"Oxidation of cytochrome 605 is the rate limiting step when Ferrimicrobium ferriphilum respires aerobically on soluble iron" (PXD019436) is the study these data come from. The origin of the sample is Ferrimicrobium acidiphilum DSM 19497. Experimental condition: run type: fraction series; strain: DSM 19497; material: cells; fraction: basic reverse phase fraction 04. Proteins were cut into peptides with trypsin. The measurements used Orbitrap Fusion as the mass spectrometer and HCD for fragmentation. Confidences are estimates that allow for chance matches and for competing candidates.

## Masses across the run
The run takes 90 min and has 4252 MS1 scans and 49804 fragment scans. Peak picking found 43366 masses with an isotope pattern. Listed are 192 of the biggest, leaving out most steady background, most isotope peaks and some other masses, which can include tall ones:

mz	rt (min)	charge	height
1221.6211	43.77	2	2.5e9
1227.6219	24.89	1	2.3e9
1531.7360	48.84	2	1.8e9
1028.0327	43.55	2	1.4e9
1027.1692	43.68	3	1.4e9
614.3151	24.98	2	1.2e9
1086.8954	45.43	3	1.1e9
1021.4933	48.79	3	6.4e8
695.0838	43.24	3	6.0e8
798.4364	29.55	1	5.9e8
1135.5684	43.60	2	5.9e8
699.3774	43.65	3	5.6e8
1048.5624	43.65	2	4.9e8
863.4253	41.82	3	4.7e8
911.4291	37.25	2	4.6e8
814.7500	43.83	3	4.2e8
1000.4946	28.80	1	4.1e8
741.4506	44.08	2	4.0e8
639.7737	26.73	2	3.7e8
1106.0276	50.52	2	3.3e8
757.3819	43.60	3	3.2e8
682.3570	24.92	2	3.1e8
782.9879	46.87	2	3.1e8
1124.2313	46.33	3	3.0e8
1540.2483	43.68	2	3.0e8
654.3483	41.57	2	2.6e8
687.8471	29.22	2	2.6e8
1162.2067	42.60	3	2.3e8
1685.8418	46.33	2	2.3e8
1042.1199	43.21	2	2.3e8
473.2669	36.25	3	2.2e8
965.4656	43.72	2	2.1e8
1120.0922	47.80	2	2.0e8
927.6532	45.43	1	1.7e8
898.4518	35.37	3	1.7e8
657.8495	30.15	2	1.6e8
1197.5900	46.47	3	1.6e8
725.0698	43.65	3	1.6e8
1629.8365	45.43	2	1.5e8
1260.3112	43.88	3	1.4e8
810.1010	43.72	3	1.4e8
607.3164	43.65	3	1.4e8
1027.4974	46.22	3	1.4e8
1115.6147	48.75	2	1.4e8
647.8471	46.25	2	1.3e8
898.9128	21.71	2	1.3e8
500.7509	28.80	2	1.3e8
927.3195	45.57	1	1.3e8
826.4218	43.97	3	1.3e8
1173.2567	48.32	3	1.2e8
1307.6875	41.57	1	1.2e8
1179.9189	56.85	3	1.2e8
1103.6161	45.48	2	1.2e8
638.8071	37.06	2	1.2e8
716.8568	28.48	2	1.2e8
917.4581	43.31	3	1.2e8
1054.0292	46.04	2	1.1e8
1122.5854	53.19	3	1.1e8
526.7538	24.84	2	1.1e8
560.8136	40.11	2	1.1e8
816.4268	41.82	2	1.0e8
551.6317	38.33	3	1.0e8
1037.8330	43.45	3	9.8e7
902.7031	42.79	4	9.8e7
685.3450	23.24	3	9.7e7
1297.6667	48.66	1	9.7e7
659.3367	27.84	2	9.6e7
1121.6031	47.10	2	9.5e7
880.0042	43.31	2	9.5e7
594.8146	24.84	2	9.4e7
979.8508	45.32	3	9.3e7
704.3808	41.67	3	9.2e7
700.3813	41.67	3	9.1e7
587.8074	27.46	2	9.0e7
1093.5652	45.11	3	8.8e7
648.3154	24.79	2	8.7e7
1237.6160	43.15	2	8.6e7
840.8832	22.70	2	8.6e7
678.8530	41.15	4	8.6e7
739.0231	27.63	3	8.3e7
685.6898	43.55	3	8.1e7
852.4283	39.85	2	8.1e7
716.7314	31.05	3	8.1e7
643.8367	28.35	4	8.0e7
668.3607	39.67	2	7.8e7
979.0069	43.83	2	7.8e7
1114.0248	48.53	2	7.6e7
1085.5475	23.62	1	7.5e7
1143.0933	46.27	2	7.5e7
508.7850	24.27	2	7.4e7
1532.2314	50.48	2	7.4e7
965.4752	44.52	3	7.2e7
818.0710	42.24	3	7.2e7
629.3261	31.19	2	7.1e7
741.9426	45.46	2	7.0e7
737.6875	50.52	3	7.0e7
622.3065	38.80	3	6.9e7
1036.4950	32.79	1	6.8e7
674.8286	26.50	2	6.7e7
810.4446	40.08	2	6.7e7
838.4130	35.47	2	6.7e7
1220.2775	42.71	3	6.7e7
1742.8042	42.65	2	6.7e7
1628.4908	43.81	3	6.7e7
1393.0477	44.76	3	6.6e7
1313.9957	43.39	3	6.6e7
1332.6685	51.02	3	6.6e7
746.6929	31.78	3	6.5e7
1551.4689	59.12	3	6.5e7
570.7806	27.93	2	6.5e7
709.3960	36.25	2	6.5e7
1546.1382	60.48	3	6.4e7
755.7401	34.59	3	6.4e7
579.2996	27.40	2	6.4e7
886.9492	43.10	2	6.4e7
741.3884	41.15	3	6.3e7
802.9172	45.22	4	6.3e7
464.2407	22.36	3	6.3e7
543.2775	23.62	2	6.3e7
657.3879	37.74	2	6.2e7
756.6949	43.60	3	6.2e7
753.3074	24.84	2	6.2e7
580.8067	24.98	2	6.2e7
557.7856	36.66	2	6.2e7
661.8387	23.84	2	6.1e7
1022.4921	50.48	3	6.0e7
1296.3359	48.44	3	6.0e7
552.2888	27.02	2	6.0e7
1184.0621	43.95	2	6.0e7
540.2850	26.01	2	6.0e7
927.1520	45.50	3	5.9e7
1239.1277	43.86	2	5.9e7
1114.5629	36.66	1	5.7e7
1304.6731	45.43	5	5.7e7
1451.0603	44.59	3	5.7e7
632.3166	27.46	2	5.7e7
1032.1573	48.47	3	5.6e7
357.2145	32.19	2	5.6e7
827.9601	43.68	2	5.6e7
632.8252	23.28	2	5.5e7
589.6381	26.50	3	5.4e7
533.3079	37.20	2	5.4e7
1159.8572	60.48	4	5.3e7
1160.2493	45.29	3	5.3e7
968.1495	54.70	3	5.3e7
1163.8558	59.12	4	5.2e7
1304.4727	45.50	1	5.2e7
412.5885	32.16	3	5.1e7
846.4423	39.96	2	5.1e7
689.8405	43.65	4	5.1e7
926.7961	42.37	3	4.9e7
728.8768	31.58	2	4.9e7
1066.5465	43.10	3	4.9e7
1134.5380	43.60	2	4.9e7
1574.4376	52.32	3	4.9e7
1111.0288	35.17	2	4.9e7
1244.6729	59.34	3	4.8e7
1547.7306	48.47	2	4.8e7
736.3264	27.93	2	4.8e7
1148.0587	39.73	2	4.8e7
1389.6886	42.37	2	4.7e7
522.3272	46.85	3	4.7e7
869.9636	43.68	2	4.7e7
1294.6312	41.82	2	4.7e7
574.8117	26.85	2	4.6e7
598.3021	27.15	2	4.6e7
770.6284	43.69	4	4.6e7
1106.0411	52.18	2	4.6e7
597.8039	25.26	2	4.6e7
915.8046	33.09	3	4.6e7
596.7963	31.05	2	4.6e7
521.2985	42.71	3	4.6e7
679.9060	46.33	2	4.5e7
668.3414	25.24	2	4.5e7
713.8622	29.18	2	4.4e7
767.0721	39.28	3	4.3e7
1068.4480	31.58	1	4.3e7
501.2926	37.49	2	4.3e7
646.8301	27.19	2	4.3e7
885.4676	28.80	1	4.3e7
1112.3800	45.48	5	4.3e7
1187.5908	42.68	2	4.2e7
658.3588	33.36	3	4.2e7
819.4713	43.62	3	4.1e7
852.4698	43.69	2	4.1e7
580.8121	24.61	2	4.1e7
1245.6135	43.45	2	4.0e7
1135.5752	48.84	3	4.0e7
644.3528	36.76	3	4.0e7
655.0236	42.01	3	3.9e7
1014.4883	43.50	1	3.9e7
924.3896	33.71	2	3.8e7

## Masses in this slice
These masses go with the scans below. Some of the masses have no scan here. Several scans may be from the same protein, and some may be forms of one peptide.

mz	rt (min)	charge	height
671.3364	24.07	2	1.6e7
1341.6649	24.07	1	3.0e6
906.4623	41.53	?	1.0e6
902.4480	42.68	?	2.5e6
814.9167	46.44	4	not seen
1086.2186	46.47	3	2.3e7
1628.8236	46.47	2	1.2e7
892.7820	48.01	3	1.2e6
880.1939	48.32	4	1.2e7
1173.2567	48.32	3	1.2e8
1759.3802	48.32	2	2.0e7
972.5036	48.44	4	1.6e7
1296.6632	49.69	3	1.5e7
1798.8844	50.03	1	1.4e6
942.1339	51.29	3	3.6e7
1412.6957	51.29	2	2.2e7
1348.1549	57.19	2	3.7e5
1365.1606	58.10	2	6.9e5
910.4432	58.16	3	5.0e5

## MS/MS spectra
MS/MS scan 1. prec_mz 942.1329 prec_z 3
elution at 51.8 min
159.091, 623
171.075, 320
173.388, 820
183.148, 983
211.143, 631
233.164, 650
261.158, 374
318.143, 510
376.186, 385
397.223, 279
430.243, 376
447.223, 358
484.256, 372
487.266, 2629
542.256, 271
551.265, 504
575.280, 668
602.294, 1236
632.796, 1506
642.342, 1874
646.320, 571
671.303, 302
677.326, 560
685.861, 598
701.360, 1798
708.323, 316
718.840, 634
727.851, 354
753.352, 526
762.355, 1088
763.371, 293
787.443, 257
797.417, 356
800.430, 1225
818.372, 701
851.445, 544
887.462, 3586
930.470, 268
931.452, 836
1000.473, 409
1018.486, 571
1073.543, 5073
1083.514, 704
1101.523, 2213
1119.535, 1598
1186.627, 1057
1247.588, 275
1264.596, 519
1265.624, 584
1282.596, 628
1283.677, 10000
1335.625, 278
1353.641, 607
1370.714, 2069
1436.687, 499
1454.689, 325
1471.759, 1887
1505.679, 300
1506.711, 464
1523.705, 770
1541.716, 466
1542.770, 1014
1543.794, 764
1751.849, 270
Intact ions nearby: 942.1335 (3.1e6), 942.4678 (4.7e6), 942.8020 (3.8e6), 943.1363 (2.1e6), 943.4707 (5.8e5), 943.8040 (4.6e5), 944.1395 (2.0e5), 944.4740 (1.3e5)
Fragment annotation:
ion	m/z
Imm-W	159.091
internal-PI-CO	183.148
internal-PI	211.143
a2	233.164
b2	261.158
b3	376.186
internal-PIW	397.223
y3	430.243
b4	447.223
internal-SPIW	484.256
y4	487.266
b5	575.280
y5	602.294
y11(2+)	642.342
b6	646.320
y12(2+)	685.861
y6	701.360
y7	800.430
b8	818.372
y8	887.462
b9	931.452
b10-H2O	1000.473
b10	1018.486
y9	1073.543
b11-H2O	1101.523
b11	1119.535
y10	1186.627
b12-H2O	1264.596
b12	1282.596
y11	1283.677
b13-H2O	1335.625
b13	1353.641
y12	1370.714
b14-H2O	1436.687
b14	1454.689
y13	1471.759
b15-H2O	1523.705
b15	1541.716
b17	1751.849
First choice: FLN(deam)AQAGDLSTYATSPIWSVVDGPWK [98%]

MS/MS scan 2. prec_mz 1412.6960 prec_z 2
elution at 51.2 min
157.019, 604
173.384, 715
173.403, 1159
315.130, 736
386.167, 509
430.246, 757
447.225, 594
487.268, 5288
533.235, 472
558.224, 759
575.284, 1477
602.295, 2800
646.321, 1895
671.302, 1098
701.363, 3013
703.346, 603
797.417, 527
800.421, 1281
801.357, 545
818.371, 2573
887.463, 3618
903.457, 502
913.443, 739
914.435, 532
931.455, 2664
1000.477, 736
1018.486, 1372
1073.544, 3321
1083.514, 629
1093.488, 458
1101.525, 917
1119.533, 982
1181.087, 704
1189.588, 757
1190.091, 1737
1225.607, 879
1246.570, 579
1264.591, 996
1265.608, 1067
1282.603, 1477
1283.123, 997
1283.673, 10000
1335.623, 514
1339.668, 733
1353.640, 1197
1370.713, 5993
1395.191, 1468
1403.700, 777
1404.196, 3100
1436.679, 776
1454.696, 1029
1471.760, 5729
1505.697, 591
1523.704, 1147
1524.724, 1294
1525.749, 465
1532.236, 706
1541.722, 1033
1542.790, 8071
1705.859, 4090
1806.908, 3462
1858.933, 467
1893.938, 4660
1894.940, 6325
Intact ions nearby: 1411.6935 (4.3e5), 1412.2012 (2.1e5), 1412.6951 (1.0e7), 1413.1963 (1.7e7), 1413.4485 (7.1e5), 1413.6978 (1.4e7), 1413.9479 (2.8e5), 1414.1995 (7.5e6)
Same neutral mass as scan 1, in a different charge state. Recurring here: scan 1's y4, y5, y6, y8, y9, y11, y12 and y13.
Fragment annotation:
ion	m/z
internal-N(deam)AQ	315.130
internal-N(deam)AQA	386.167
y3	430.246
b4	447.225
y4	487.268
b5	575.284
y5	602.295
b6	646.321
y6	701.363
b7	703.346
b8	818.371
y8	887.463
a9	903.457
b9-H2O	913.443
b9-NH3	914.435
b9	931.455
b10-H2O	1000.477
b10	1018.486
y9	1073.544
b11-H2O	1101.525
b11	1119.533
y22-NH3(2+)	1181.087
y22(2+)	1189.588
y22(2+) M+1	1190.091
b12-H2O	1264.591
b12	1282.603
y11	1283.673
b13-H2O	1335.623
b13	1353.640
y12	1370.713
precursor-H2O(2+)	1403.700
precursor-NH3(2+)	1404.196
b14-H2O	1436.679
b14	1454.696
y13	1471.760
b15-H2O	1523.704
b15	1541.722
y14	1542.790
y15	1705.859
y16	1806.908
y17	1893.938
y17 M+1	1894.940
First choice: FLN(deam)AQAGDLSTYATSPIWSVVDGPWK [90%]

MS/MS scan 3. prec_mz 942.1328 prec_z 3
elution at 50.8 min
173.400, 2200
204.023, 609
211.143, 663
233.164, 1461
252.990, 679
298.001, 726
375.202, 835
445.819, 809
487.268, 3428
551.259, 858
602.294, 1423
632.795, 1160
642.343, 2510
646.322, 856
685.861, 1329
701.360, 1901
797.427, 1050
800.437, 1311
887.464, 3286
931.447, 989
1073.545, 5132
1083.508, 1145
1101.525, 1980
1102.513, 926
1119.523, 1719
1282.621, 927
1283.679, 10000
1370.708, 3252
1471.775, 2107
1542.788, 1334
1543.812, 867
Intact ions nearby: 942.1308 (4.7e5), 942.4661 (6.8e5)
The same precursor as scan 1. A modification may sit on another residue here, which would move the fragments between the two sites. Recurring here: that scan's y7, y8, y9, y11, y11(2+), y12, y12(2+) and y13.
Fragment annotation:
ion	m/z
internal-PI	211.143
a2	233.164
b3	375.202
y4	487.268
y5	602.294
y11(2+)	642.343
b6	646.322
y12(2+)	685.861
y6	701.360
y7	800.437
y8	887.464
b9	931.447
y9	1073.545
b11-H2O	1101.525
b11-NH3	1102.513
b11	1119.523
y24(2+)	1282.621
y11	1283.679
y12	1370.708
y13	1471.775
y14	1542.788
First choice: FLNAQ(deam)AGDLSTYATSPIWSVVDGPWK [85%]; or FLN(deam)AQAGDLSTYATSPIWSVVDGPWK [10%]

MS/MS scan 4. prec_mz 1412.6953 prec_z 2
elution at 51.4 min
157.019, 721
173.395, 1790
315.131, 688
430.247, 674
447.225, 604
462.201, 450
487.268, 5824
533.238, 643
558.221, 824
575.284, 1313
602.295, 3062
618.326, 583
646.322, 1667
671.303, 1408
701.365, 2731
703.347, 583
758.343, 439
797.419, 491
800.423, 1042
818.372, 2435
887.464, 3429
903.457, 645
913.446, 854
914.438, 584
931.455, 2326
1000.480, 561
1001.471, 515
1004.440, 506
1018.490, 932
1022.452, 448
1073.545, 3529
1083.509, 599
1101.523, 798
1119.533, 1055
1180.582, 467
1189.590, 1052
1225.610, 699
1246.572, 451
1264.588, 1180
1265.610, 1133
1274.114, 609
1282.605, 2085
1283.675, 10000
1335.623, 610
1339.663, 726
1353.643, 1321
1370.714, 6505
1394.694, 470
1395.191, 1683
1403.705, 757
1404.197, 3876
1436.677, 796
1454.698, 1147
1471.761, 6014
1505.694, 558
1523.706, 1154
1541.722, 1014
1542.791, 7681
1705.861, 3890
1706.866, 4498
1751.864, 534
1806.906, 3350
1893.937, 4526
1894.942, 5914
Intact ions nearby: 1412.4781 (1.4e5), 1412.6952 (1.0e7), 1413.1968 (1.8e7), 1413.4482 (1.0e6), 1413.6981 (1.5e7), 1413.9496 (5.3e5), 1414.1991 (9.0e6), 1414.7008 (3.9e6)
The same neutral mass as scan 3, at another charge. A modification may sit on another residue here, which would move the fragments between the two sites. The peaks in common include scan 3's y6, y7, y8, y9, y11, y12, y13 and y14.
Fragment annotation:
ion	m/z
internal-N(deam)AQ	315.131
y3	430.247
b4	447.225
y4	487.268
b5	575.284
y5	602.295
a6	618.326
b6	646.322
y6	701.365
b7	703.347
y7	800.423
b8	818.372
y8	887.464
a9	903.457
b9-H2O	913.446
b9-NH3	914.438
b9	931.455
b10-H2O	1000.480
b10-NH3	1001.471
b10	1018.490
y9	1073.545
b11-H2O	1101.523
b11	1119.533
y22-H2O(2+)	1180.582
y22(2+)	1189.590
b12-H2O	1264.588
y24-NH3(2+)	1274.114
b12	1282.605
y11	1283.675
b13-H2O	1335.623
b13	1353.643
y12	1370.714
precursor-H2O(2+)	1403.705
precursor-NH3(2+)	1404.197
b14-H2O	1436.677
b14	1454.698
y13	1471.761
b15-H2O	1523.706
b15	1541.722
y14	1542.791
y15	1705.861
y15 M+1	1706.866
b17	1751.864
y16	1806.906
y17	1893.937
y17 M+1	1894.942
First choice: FLN(deam)AQAGDLSTYATSPIWSVVDGPWK [90%]

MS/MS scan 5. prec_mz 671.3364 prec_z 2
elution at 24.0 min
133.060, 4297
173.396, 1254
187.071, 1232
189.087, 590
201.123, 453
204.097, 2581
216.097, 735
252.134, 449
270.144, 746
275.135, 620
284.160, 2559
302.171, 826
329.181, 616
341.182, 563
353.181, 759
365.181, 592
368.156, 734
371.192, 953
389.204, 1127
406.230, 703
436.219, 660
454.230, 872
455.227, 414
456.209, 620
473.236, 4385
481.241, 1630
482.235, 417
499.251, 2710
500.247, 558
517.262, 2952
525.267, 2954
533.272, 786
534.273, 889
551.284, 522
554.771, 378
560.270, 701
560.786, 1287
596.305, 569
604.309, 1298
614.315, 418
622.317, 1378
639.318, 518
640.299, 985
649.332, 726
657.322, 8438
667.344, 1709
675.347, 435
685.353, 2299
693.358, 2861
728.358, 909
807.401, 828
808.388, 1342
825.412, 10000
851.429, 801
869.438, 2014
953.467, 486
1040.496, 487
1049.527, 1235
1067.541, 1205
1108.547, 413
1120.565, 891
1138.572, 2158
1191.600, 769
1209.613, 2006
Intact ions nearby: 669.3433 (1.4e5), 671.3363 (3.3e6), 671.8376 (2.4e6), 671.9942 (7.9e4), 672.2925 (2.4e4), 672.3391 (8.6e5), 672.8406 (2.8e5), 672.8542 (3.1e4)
Fragment annotation:
ion	m/z
y1	133.060
y2-NH3	187.071
b2	189.087
internal-SL	201.123
y2	204.097
internal-SQ	216.097
internal-PTA-H2O	252.134
internal-PTA	270.144
y3	275.135
b3-H2O	284.160
b3	302.171
internal-LSQ	329.181
internal-PTAA	341.182
internal-PAPS	353.181
b4-H2O	371.192
b4	389.204
internal-PSPTA	454.230
y5-H2O	455.227
y5-NH3	456.209
y5	473.236
b5-H2O	499.251
b5	517.262
internal-PSPTAA	525.267
internal-PAPSPT	551.284
y6	560.270
b6-H2O	596.305
b6	614.315
y7-NH3	640.299
y7	657.322
b7-H2O	667.344
b7	685.353
y8	728.358
y9-H2O	807.401
y9-NH3	808.388
y9	825.412
b9-H2O	851.429
b9	869.438
y10	953.467
y11	1040.496
b11-H2O	1049.527
b11	1067.541
b12-H2O	1120.565
b12	1138.572
b13-H2O	1191.600
b13	1209.613
First choice: TSLSQPAPSPTAAN [99%]

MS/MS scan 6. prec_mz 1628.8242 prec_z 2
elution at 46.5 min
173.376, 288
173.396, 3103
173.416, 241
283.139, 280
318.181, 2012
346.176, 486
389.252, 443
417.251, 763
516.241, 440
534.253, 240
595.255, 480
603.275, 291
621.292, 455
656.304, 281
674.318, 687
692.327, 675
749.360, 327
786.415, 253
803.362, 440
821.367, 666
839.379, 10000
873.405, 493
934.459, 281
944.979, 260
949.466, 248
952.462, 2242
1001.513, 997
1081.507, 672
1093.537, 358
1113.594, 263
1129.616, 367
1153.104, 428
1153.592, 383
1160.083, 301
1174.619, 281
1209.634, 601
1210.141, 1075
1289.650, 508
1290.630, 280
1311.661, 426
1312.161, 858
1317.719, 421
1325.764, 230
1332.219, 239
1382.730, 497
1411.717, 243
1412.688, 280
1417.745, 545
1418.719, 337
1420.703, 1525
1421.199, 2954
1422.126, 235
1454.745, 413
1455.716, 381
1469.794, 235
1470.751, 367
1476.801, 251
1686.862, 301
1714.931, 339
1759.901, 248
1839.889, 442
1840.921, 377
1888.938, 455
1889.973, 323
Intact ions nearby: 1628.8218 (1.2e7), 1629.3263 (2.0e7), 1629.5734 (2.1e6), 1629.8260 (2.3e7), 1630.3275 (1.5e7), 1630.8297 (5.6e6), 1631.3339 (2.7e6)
Fragment annotation:
ion	m/z
internal-PNA	283.139
b3	318.181
internal-PFT	346.176
a4	389.252
b4	417.251
internal-PFTST	534.253
y6	595.255
internal-PFTSTS	621.292
b8	786.415
y8-H2O	821.367
y8	839.379
y9-H2O	934.459
b9	949.466
y9	952.462
y10	1081.507
b11	1093.537
b22(2+)	1153.104
b23(2+)	1209.634
b23(2+) M+1	1210.141
b13	1289.650
y27-H2O(2+)	1411.717
b14	1417.745
y27(2+)	1420.703
y27(2+) M+1	1421.199
y13	1455.716
b17	1714.931
y17	1839.889
First choice: AVFVPNASYSGPVKPSLSQFVELPFTSTSAE [90%]

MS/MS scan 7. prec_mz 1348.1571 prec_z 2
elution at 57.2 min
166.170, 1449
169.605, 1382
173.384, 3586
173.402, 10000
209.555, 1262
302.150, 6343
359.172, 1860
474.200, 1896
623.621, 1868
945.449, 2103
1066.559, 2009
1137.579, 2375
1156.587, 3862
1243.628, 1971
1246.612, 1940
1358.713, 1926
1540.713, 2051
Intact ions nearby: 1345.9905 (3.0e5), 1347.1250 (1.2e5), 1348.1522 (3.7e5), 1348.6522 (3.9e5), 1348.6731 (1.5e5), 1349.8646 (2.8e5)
Fragment annotation:
ion	m/z
y2	302.150
y3	359.172
y4	474.200
y8	945.449
y10-H2O	1137.579
First choice: FLNAQAGDLSTYATSPIWSVVDGPW [60%]

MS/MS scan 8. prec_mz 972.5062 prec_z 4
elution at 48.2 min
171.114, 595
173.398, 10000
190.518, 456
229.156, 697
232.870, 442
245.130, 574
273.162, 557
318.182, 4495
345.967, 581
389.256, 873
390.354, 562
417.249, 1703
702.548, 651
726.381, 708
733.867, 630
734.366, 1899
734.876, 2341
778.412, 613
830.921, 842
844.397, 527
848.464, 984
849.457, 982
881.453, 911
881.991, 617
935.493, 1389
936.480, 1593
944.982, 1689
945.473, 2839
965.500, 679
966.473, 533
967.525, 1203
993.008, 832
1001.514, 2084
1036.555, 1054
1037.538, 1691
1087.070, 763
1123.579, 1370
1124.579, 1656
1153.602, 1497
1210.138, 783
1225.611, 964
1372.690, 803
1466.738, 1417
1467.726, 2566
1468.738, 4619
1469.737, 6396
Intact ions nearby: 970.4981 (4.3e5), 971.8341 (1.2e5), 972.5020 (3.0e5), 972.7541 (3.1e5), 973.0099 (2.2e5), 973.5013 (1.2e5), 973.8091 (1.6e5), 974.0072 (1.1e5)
Compared with scan 6, the neutral mass is about 630.36 Da heavier. The peaks in common include scan 6's b3 and b4. Moved by the same mass: that scan's y6 to 1225.611 (y11 here), y8 to 1469.737 (y13 here).
Fragment annotation:
ion	m/z
b2	171.114
b3	318.182
a4	389.256
b4	417.249
y6	778.412
y7	849.457
y8	936.480
b19(2+)	965.500
y9	1037.538
y19(2+)	1087.070
y10	1124.579
y11	1225.611
y12	1372.690
b28-NH3(2+)	1467.726
y13	1469.737
First choice: AVFVPNASYSGPVKPSLSQFVELPFTSTSAEFN(deam)VLR [65%]; or AVFVPNASYSGPVKPSLSQ(deam)FVELPFTSTSAEFNVLR [5%]; or AVFVPN(deam)ASYSGPVKPSLSQFVELPFTSTSAEFNVLR [5%]

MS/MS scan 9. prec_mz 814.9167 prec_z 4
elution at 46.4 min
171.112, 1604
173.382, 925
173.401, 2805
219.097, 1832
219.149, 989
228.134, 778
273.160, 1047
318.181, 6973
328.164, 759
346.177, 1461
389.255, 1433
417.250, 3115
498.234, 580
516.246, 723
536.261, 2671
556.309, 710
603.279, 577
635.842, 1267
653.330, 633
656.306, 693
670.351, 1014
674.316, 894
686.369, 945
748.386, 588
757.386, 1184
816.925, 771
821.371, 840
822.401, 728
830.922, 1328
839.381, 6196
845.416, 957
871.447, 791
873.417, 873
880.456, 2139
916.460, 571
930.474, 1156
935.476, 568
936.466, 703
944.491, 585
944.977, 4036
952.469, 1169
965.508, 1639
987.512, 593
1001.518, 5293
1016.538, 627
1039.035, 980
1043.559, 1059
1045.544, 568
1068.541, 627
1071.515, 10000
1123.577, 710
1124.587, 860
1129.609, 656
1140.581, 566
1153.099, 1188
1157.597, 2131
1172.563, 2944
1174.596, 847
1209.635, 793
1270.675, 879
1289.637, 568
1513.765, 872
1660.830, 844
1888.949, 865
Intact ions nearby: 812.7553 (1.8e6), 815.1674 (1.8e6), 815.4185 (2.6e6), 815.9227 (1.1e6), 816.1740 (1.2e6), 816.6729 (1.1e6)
Same neutral mass as scan 6, in a different charge state and at about the same time. The peaks in common include that scan's b3, b4, b13, b22(2+), b23(2+), y8 and y9.
Fragment annotation:
ion	m/z
b2	171.112
y2	219.097
b3	318.181
internal-PFT-H2O	328.164
internal-PFT	346.177
a4	389.255
b4	417.250
y8-H2O	821.371
y8	839.381
y9	952.469
b19(2+)	965.508
b20(2+)	1039.035
b22(2+)	1153.099
b12-H2O	1172.563
b23(2+)	1209.635
b13	1289.637
First choice: AVFVPNASYSGPVKPSLSQFVELPFTSTSAE [90%]

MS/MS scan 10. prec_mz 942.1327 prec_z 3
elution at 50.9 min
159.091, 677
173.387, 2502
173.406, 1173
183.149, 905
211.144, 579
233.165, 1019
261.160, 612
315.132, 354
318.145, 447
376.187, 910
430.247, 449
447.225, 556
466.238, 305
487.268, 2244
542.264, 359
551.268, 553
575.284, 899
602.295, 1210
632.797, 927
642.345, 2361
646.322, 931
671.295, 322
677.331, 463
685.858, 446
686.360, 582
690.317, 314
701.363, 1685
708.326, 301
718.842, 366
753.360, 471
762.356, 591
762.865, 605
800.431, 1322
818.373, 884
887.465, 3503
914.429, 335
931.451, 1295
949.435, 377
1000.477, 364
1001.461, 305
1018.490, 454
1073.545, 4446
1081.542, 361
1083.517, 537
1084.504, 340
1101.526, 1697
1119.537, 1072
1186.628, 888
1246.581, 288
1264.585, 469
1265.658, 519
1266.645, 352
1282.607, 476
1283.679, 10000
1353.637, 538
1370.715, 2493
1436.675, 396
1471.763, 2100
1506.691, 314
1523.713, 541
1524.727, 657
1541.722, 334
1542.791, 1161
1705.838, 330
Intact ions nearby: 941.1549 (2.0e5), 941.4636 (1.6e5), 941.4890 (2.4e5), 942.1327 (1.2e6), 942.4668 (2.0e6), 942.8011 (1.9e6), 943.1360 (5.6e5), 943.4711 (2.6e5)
The same neutral mass as scan 4, at another charge and at about the same time. Shared peaks include that scan's y6, y7, y8, y9, y11, y12, y13 and y14.
Fragment annotation:
ion	m/z
Imm-W	159.091
internal-PI-CO	183.149
internal-PI	211.144
a2	233.165
b2	261.160
internal-N(deam)AQ	315.132
b3	376.187
y3	430.247
b4	447.225
y4	487.268
b5	575.284
y5	602.295
y11(2+)	642.345
b6	646.322
y12(2+)	685.858
y12(2+) M+1	686.360
y6	701.363
y7	800.431
b8	818.373
y8	887.465
b9-NH3	914.429
b9	931.451
b10-H2O	1000.477
b10-NH3	1001.461
b10	1018.490
y9	1073.545
b11-H2O	1101.526
b11	1119.537
y10	1186.628
b12-H2O	1264.585
y11-NH3	1266.645
b12	1282.607
y11	1283.679
b13	1353.637
y12	1370.715
b14-H2O	1436.675
y13	1471.763
b15-H2O	1523.713
b15-H2O M+1	1524.727
b15	1541.722
y14	1542.791
First choice: FLN(deam)AQAGDLSTYATSPIWSVVDGPWK [99%]

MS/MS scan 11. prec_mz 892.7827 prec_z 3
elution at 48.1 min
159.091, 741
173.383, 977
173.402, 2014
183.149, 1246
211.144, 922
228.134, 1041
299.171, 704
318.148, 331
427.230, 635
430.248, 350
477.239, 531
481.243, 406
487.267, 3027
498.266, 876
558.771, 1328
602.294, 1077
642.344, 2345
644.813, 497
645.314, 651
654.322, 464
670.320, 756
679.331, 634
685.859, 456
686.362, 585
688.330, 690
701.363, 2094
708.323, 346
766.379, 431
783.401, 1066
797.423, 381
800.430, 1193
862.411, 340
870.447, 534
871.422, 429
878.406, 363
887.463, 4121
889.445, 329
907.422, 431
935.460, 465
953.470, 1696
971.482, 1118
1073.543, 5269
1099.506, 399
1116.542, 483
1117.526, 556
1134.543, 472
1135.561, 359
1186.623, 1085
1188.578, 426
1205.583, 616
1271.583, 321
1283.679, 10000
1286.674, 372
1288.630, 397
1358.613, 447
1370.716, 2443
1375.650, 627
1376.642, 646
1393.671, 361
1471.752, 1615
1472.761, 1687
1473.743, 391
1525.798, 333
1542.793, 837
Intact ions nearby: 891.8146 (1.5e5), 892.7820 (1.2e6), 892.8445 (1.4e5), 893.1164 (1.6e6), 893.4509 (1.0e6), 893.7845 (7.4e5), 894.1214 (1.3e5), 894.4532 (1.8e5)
Compared with scan 4, the neutral mass is about 148.05 Da lighter. The peaks in common include that scan's y6, y7, y8, y9, y11, y12, y13 and y14. Shifted by that mass: that scan's b4 to 299.171 (b3 here), b5 to 427.230 (b4 here), b6 to 498.266 (b5 here), b8 to 670.320 (b7 here), b9 to 783.401 (b8 here).
Fragment annotation:
ion	m/z
Imm-W	159.091
internal-PI-CO	183.149
internal-PI	211.144
b2	228.134
b3	299.171
b4	427.230
y3	430.248
b5-NH3	481.243
y4	487.267
b5	498.266
y5	602.294
y11(2+)	642.344
b7	670.320
y12(2+)	685.859
y12(2+) M+1	686.362
y6	701.363
b8-NH3	766.379
b8	783.401
y7	800.430
y8	887.463
b10-H2O	953.470
b10	971.482
y9	1073.543
b11-H2O	1116.542
b11-NH3	1117.526
b11	1134.543
y10	1186.623
b12	1205.583
y11	1283.679
b13-H2O	1288.630
y12	1370.716
b14-H2O	1375.650
b14-NH3	1376.642
b14	1393.671
y13	1471.752
y13 M+1	1472.761
y14	1542.793
First choice: LNAQAGDLSTYATSPIWSVVDGPWK [99%]

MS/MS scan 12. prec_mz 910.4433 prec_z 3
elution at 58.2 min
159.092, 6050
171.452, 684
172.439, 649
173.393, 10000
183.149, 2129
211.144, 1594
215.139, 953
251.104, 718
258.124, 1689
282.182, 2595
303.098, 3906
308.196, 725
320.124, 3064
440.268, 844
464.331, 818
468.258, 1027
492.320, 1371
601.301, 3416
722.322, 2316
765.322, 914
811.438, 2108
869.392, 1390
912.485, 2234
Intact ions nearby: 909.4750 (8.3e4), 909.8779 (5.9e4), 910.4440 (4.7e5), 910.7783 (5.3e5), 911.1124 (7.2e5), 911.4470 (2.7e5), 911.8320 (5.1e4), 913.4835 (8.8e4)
Fragment annotation:
ion	m/z
Imm-W	159.092
internal-PL-CO	183.149
internal-PL	211.144
internal-IT	215.139
b2	251.104
internal-AW	258.124
internal-PIA	282.182
internal-PLP	308.196
y2	320.124
internal-PLPIA	492.320
y5	601.301
b6	722.322
y7	811.438
b7	869.392
y8	912.485
First choice: SYSPTWFTYNELSQITPLPIAWD [90%]

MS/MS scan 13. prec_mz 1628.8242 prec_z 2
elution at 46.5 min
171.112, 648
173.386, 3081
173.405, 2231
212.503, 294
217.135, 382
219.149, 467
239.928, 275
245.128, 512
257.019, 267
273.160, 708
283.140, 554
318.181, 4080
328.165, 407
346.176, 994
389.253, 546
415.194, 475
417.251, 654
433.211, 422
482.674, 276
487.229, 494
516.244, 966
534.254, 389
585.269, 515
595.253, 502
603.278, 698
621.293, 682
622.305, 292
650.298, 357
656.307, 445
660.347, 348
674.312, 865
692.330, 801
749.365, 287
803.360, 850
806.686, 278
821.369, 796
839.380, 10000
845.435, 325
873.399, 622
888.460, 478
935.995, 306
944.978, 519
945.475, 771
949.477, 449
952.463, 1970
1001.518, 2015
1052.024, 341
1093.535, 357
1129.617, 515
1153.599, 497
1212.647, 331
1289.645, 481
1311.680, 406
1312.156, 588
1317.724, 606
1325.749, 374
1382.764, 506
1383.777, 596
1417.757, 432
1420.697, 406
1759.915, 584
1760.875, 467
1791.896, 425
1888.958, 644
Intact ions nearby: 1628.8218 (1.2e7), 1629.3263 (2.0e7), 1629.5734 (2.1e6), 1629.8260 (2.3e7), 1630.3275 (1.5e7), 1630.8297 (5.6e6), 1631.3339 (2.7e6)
Same precursor as scan 6 and at about the same time. The peaks in common include scan 6's b9, b11, b13, b14, y6, y8, y9 and y27(2+).
Fragment annotation:
ion	m/z
b2	171.112
internal-PNA	283.140
b3	318.181
internal-PFT-H2O	328.165
internal-PFT	346.176
a4	389.253
b4	417.251
internal-PFTS	433.211
internal-PFTST	534.254
y6	595.253
y8-H2O	821.369
y8	839.380
b9	949.477
y9	952.463
b11	1093.535
b13	1289.645
b14	1417.757
y27(2+)	1420.697
First choice: AVFVPNASYSGPVKPSLSQFVELPFTSTSAE [90%]

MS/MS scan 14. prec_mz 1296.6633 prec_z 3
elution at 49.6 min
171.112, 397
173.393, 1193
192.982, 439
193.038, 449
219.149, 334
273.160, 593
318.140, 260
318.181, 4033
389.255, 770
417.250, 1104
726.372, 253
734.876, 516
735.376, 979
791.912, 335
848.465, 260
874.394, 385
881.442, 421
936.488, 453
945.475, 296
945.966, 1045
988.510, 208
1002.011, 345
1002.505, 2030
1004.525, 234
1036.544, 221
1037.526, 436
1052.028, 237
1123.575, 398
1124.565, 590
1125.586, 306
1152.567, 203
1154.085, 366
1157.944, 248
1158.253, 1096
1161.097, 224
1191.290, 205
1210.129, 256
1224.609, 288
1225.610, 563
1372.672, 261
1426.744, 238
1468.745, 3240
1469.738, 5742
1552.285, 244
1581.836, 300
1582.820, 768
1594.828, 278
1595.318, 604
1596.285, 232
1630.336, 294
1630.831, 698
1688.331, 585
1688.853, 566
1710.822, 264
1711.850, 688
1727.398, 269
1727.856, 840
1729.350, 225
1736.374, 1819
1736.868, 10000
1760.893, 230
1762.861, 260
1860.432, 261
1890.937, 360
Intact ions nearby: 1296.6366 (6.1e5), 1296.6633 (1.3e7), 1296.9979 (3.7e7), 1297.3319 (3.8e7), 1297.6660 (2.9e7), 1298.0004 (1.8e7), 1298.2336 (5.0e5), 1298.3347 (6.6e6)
Relative to scan 9, the neutral mass is about 631.33 Da heavier. The peaks in common include that scan's b2, b3 and b4.
Fragment annotation:
ion	m/z
b2	171.112
b3	318.181
a4	389.255
b4	417.250
y13-H2O(2+)	726.372
y13(2+)	735.376
y14(2+)	791.912
y8	936.488
y9	1037.526
y10	1124.565
b23(2+)	1210.129
y11	1225.610
y12	1372.672
y26(2+)	1426.744
y13	1469.738
y14	1582.820
y29(2+)	1595.318
y30(2+)	1630.831
y15	1711.850
y32-H2O(2+)	1727.398
y32-NH3(2+)	1727.856
y32(2+)	1736.374
First choice: AVFVPNASYSGPVKPSLSQ(deam)FVELPFTSTSAEFN(deam)VLR [50%]

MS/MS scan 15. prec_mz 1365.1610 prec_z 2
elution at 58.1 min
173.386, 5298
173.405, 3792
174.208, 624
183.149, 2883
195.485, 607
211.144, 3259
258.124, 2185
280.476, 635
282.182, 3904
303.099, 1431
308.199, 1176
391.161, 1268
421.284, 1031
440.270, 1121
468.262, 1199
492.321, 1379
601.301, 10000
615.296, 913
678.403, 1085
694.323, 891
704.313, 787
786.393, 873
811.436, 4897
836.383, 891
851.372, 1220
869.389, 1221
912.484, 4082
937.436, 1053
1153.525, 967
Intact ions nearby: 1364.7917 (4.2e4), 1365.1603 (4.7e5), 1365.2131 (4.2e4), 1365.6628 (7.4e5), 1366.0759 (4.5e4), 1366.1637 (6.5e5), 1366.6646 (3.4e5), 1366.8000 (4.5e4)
Same neutral mass as scan 12, in a different charge state and at about the same time. The peaks in common include that scan's b7, y5, y7 and y8.
Fragment annotation:
ion	m/z
internal-PIA	282.182
internal-PLP	308.199
y3	391.161
internal-PLPI	421.284
internal-PIAW	468.262
internal-PLPIA	492.321
y5	601.301
internal-PLPIAW	678.403
b6-H2O	704.313
y7	811.436
b7-H2O	851.372
b7	869.389
y8	912.484
First choice: SYSPTWFTYNELSQITPLPIAWD [60%]

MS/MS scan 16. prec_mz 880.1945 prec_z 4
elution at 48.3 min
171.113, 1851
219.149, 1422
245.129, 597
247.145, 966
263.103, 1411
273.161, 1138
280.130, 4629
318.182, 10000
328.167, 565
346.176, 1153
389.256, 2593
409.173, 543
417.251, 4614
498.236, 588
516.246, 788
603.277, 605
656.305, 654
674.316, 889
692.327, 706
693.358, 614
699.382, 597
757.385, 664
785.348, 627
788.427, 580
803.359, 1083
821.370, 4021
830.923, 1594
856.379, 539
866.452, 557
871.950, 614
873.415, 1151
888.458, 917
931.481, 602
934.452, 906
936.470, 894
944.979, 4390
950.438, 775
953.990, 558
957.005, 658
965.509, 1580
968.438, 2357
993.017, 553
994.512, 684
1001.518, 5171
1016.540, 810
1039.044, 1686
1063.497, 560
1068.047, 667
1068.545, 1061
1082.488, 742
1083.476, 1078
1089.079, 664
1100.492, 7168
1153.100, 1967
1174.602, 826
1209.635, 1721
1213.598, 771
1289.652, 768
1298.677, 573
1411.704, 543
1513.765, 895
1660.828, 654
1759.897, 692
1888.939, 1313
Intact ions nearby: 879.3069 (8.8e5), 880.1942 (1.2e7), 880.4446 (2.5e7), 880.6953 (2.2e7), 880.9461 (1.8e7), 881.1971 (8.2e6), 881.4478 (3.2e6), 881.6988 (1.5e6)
Against scan 9, this peptide measures about 261.11 Da heavier. Recurring here: scan 9's b2, b3, b4, b13, b19(2+), b20(2+), b22(2+) and b23(2+). Moved by the same mass: that scan's y8 to 1100.492 (y10 here).
Fragment annotation:
ion	m/z
b2	171.113
internal-VF-CO	219.149
internal-PF	245.129
internal-VF	247.145
y2-NH3	263.103
y2	280.130
b3	318.182
internal-PFT-H2O	328.167
internal-PFT	346.176
a4	389.256
y3	409.173
b4	417.251
b7	699.382
b19-NH3(2+)	957.005
b19(2+)	965.509
b20(2+)	1039.044
y10-H2O	1082.488
y10	1100.492
b22(2+)	1153.100
b23(2+)	1209.635
b13	1289.652
First choice: AVFVPNASYSGPVKPSLSQFVELPFTSTSAEFN [90%]

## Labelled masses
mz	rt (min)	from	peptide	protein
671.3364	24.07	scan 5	TSLSQPAPSPTAAN	oppA
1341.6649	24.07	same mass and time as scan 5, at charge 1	TSLSQPAPSPTAAN	oppA
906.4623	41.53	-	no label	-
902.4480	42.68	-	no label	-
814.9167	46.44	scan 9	AVFVPNASYSGPVKPSLSQFVELPFTSTSAE	oppA
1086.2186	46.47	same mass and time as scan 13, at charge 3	AVFVPNASYSGPVKPSLSQFVELPFTSTSAE	oppA
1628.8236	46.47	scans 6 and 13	AVFVPNASYSGPVKPSLSQFVELPFTSTSAE	oppA
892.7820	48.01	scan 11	LNAQAGDLSTYATSPIWSVVDGPWK	oppA
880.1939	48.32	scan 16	AVFVPNASYSGPVKPSLSQFVELPFTSTSAEFN	oppA
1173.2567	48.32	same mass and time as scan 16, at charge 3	AVFVPNASYSGPVKPSLSQFVELPFTSTSAEFN	oppA
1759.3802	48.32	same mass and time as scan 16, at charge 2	AVFVPNASYSGPVKPSLSQFVELPFTSTSAEFN	oppA
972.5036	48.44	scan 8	AVFVPNASYSGPVKPSLSQFVELPFTSTSAEFN(deam)VLR (uncertain)	oppA, if the peptide is right
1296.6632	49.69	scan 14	AVFVPNASYSGPVKPSLSQ(deam)FVELPFTSTSAEFN(deam)VLR (uncertain)	oppA, if the peptide is right
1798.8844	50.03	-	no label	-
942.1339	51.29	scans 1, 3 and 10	FLN(deam)AQAGDLSTYATSPIWSVVDGPWK	oppA
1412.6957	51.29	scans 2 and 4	FLN(deam)AQAGDLSTYATSPIWSVVDGPWK	oppA
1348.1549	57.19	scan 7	FLNAQAGDLSTYATSPIWSVVDGPW (uncertain)	oppA, if the peptide is right
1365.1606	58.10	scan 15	SYSPTWFTYNELSQITPLPIAWD (uncertain)	oppA, if the peptide is right
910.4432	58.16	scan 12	SYSPTWFTYNELSQITPLPIAWD	oppA

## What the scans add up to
- Scans 1, 2, 3, 4, 5, 6, 9, 10, 11, 12, 13 and 16: 6 peptides of Periplasmic oligopeptide-binding protein (oppA, A0A0D8FXN5). These scans cover residues 191-213, 215-228, 243-268 and 278-310 of its 626 residues. Scans 7, 8, 14 and 15 may belong here too.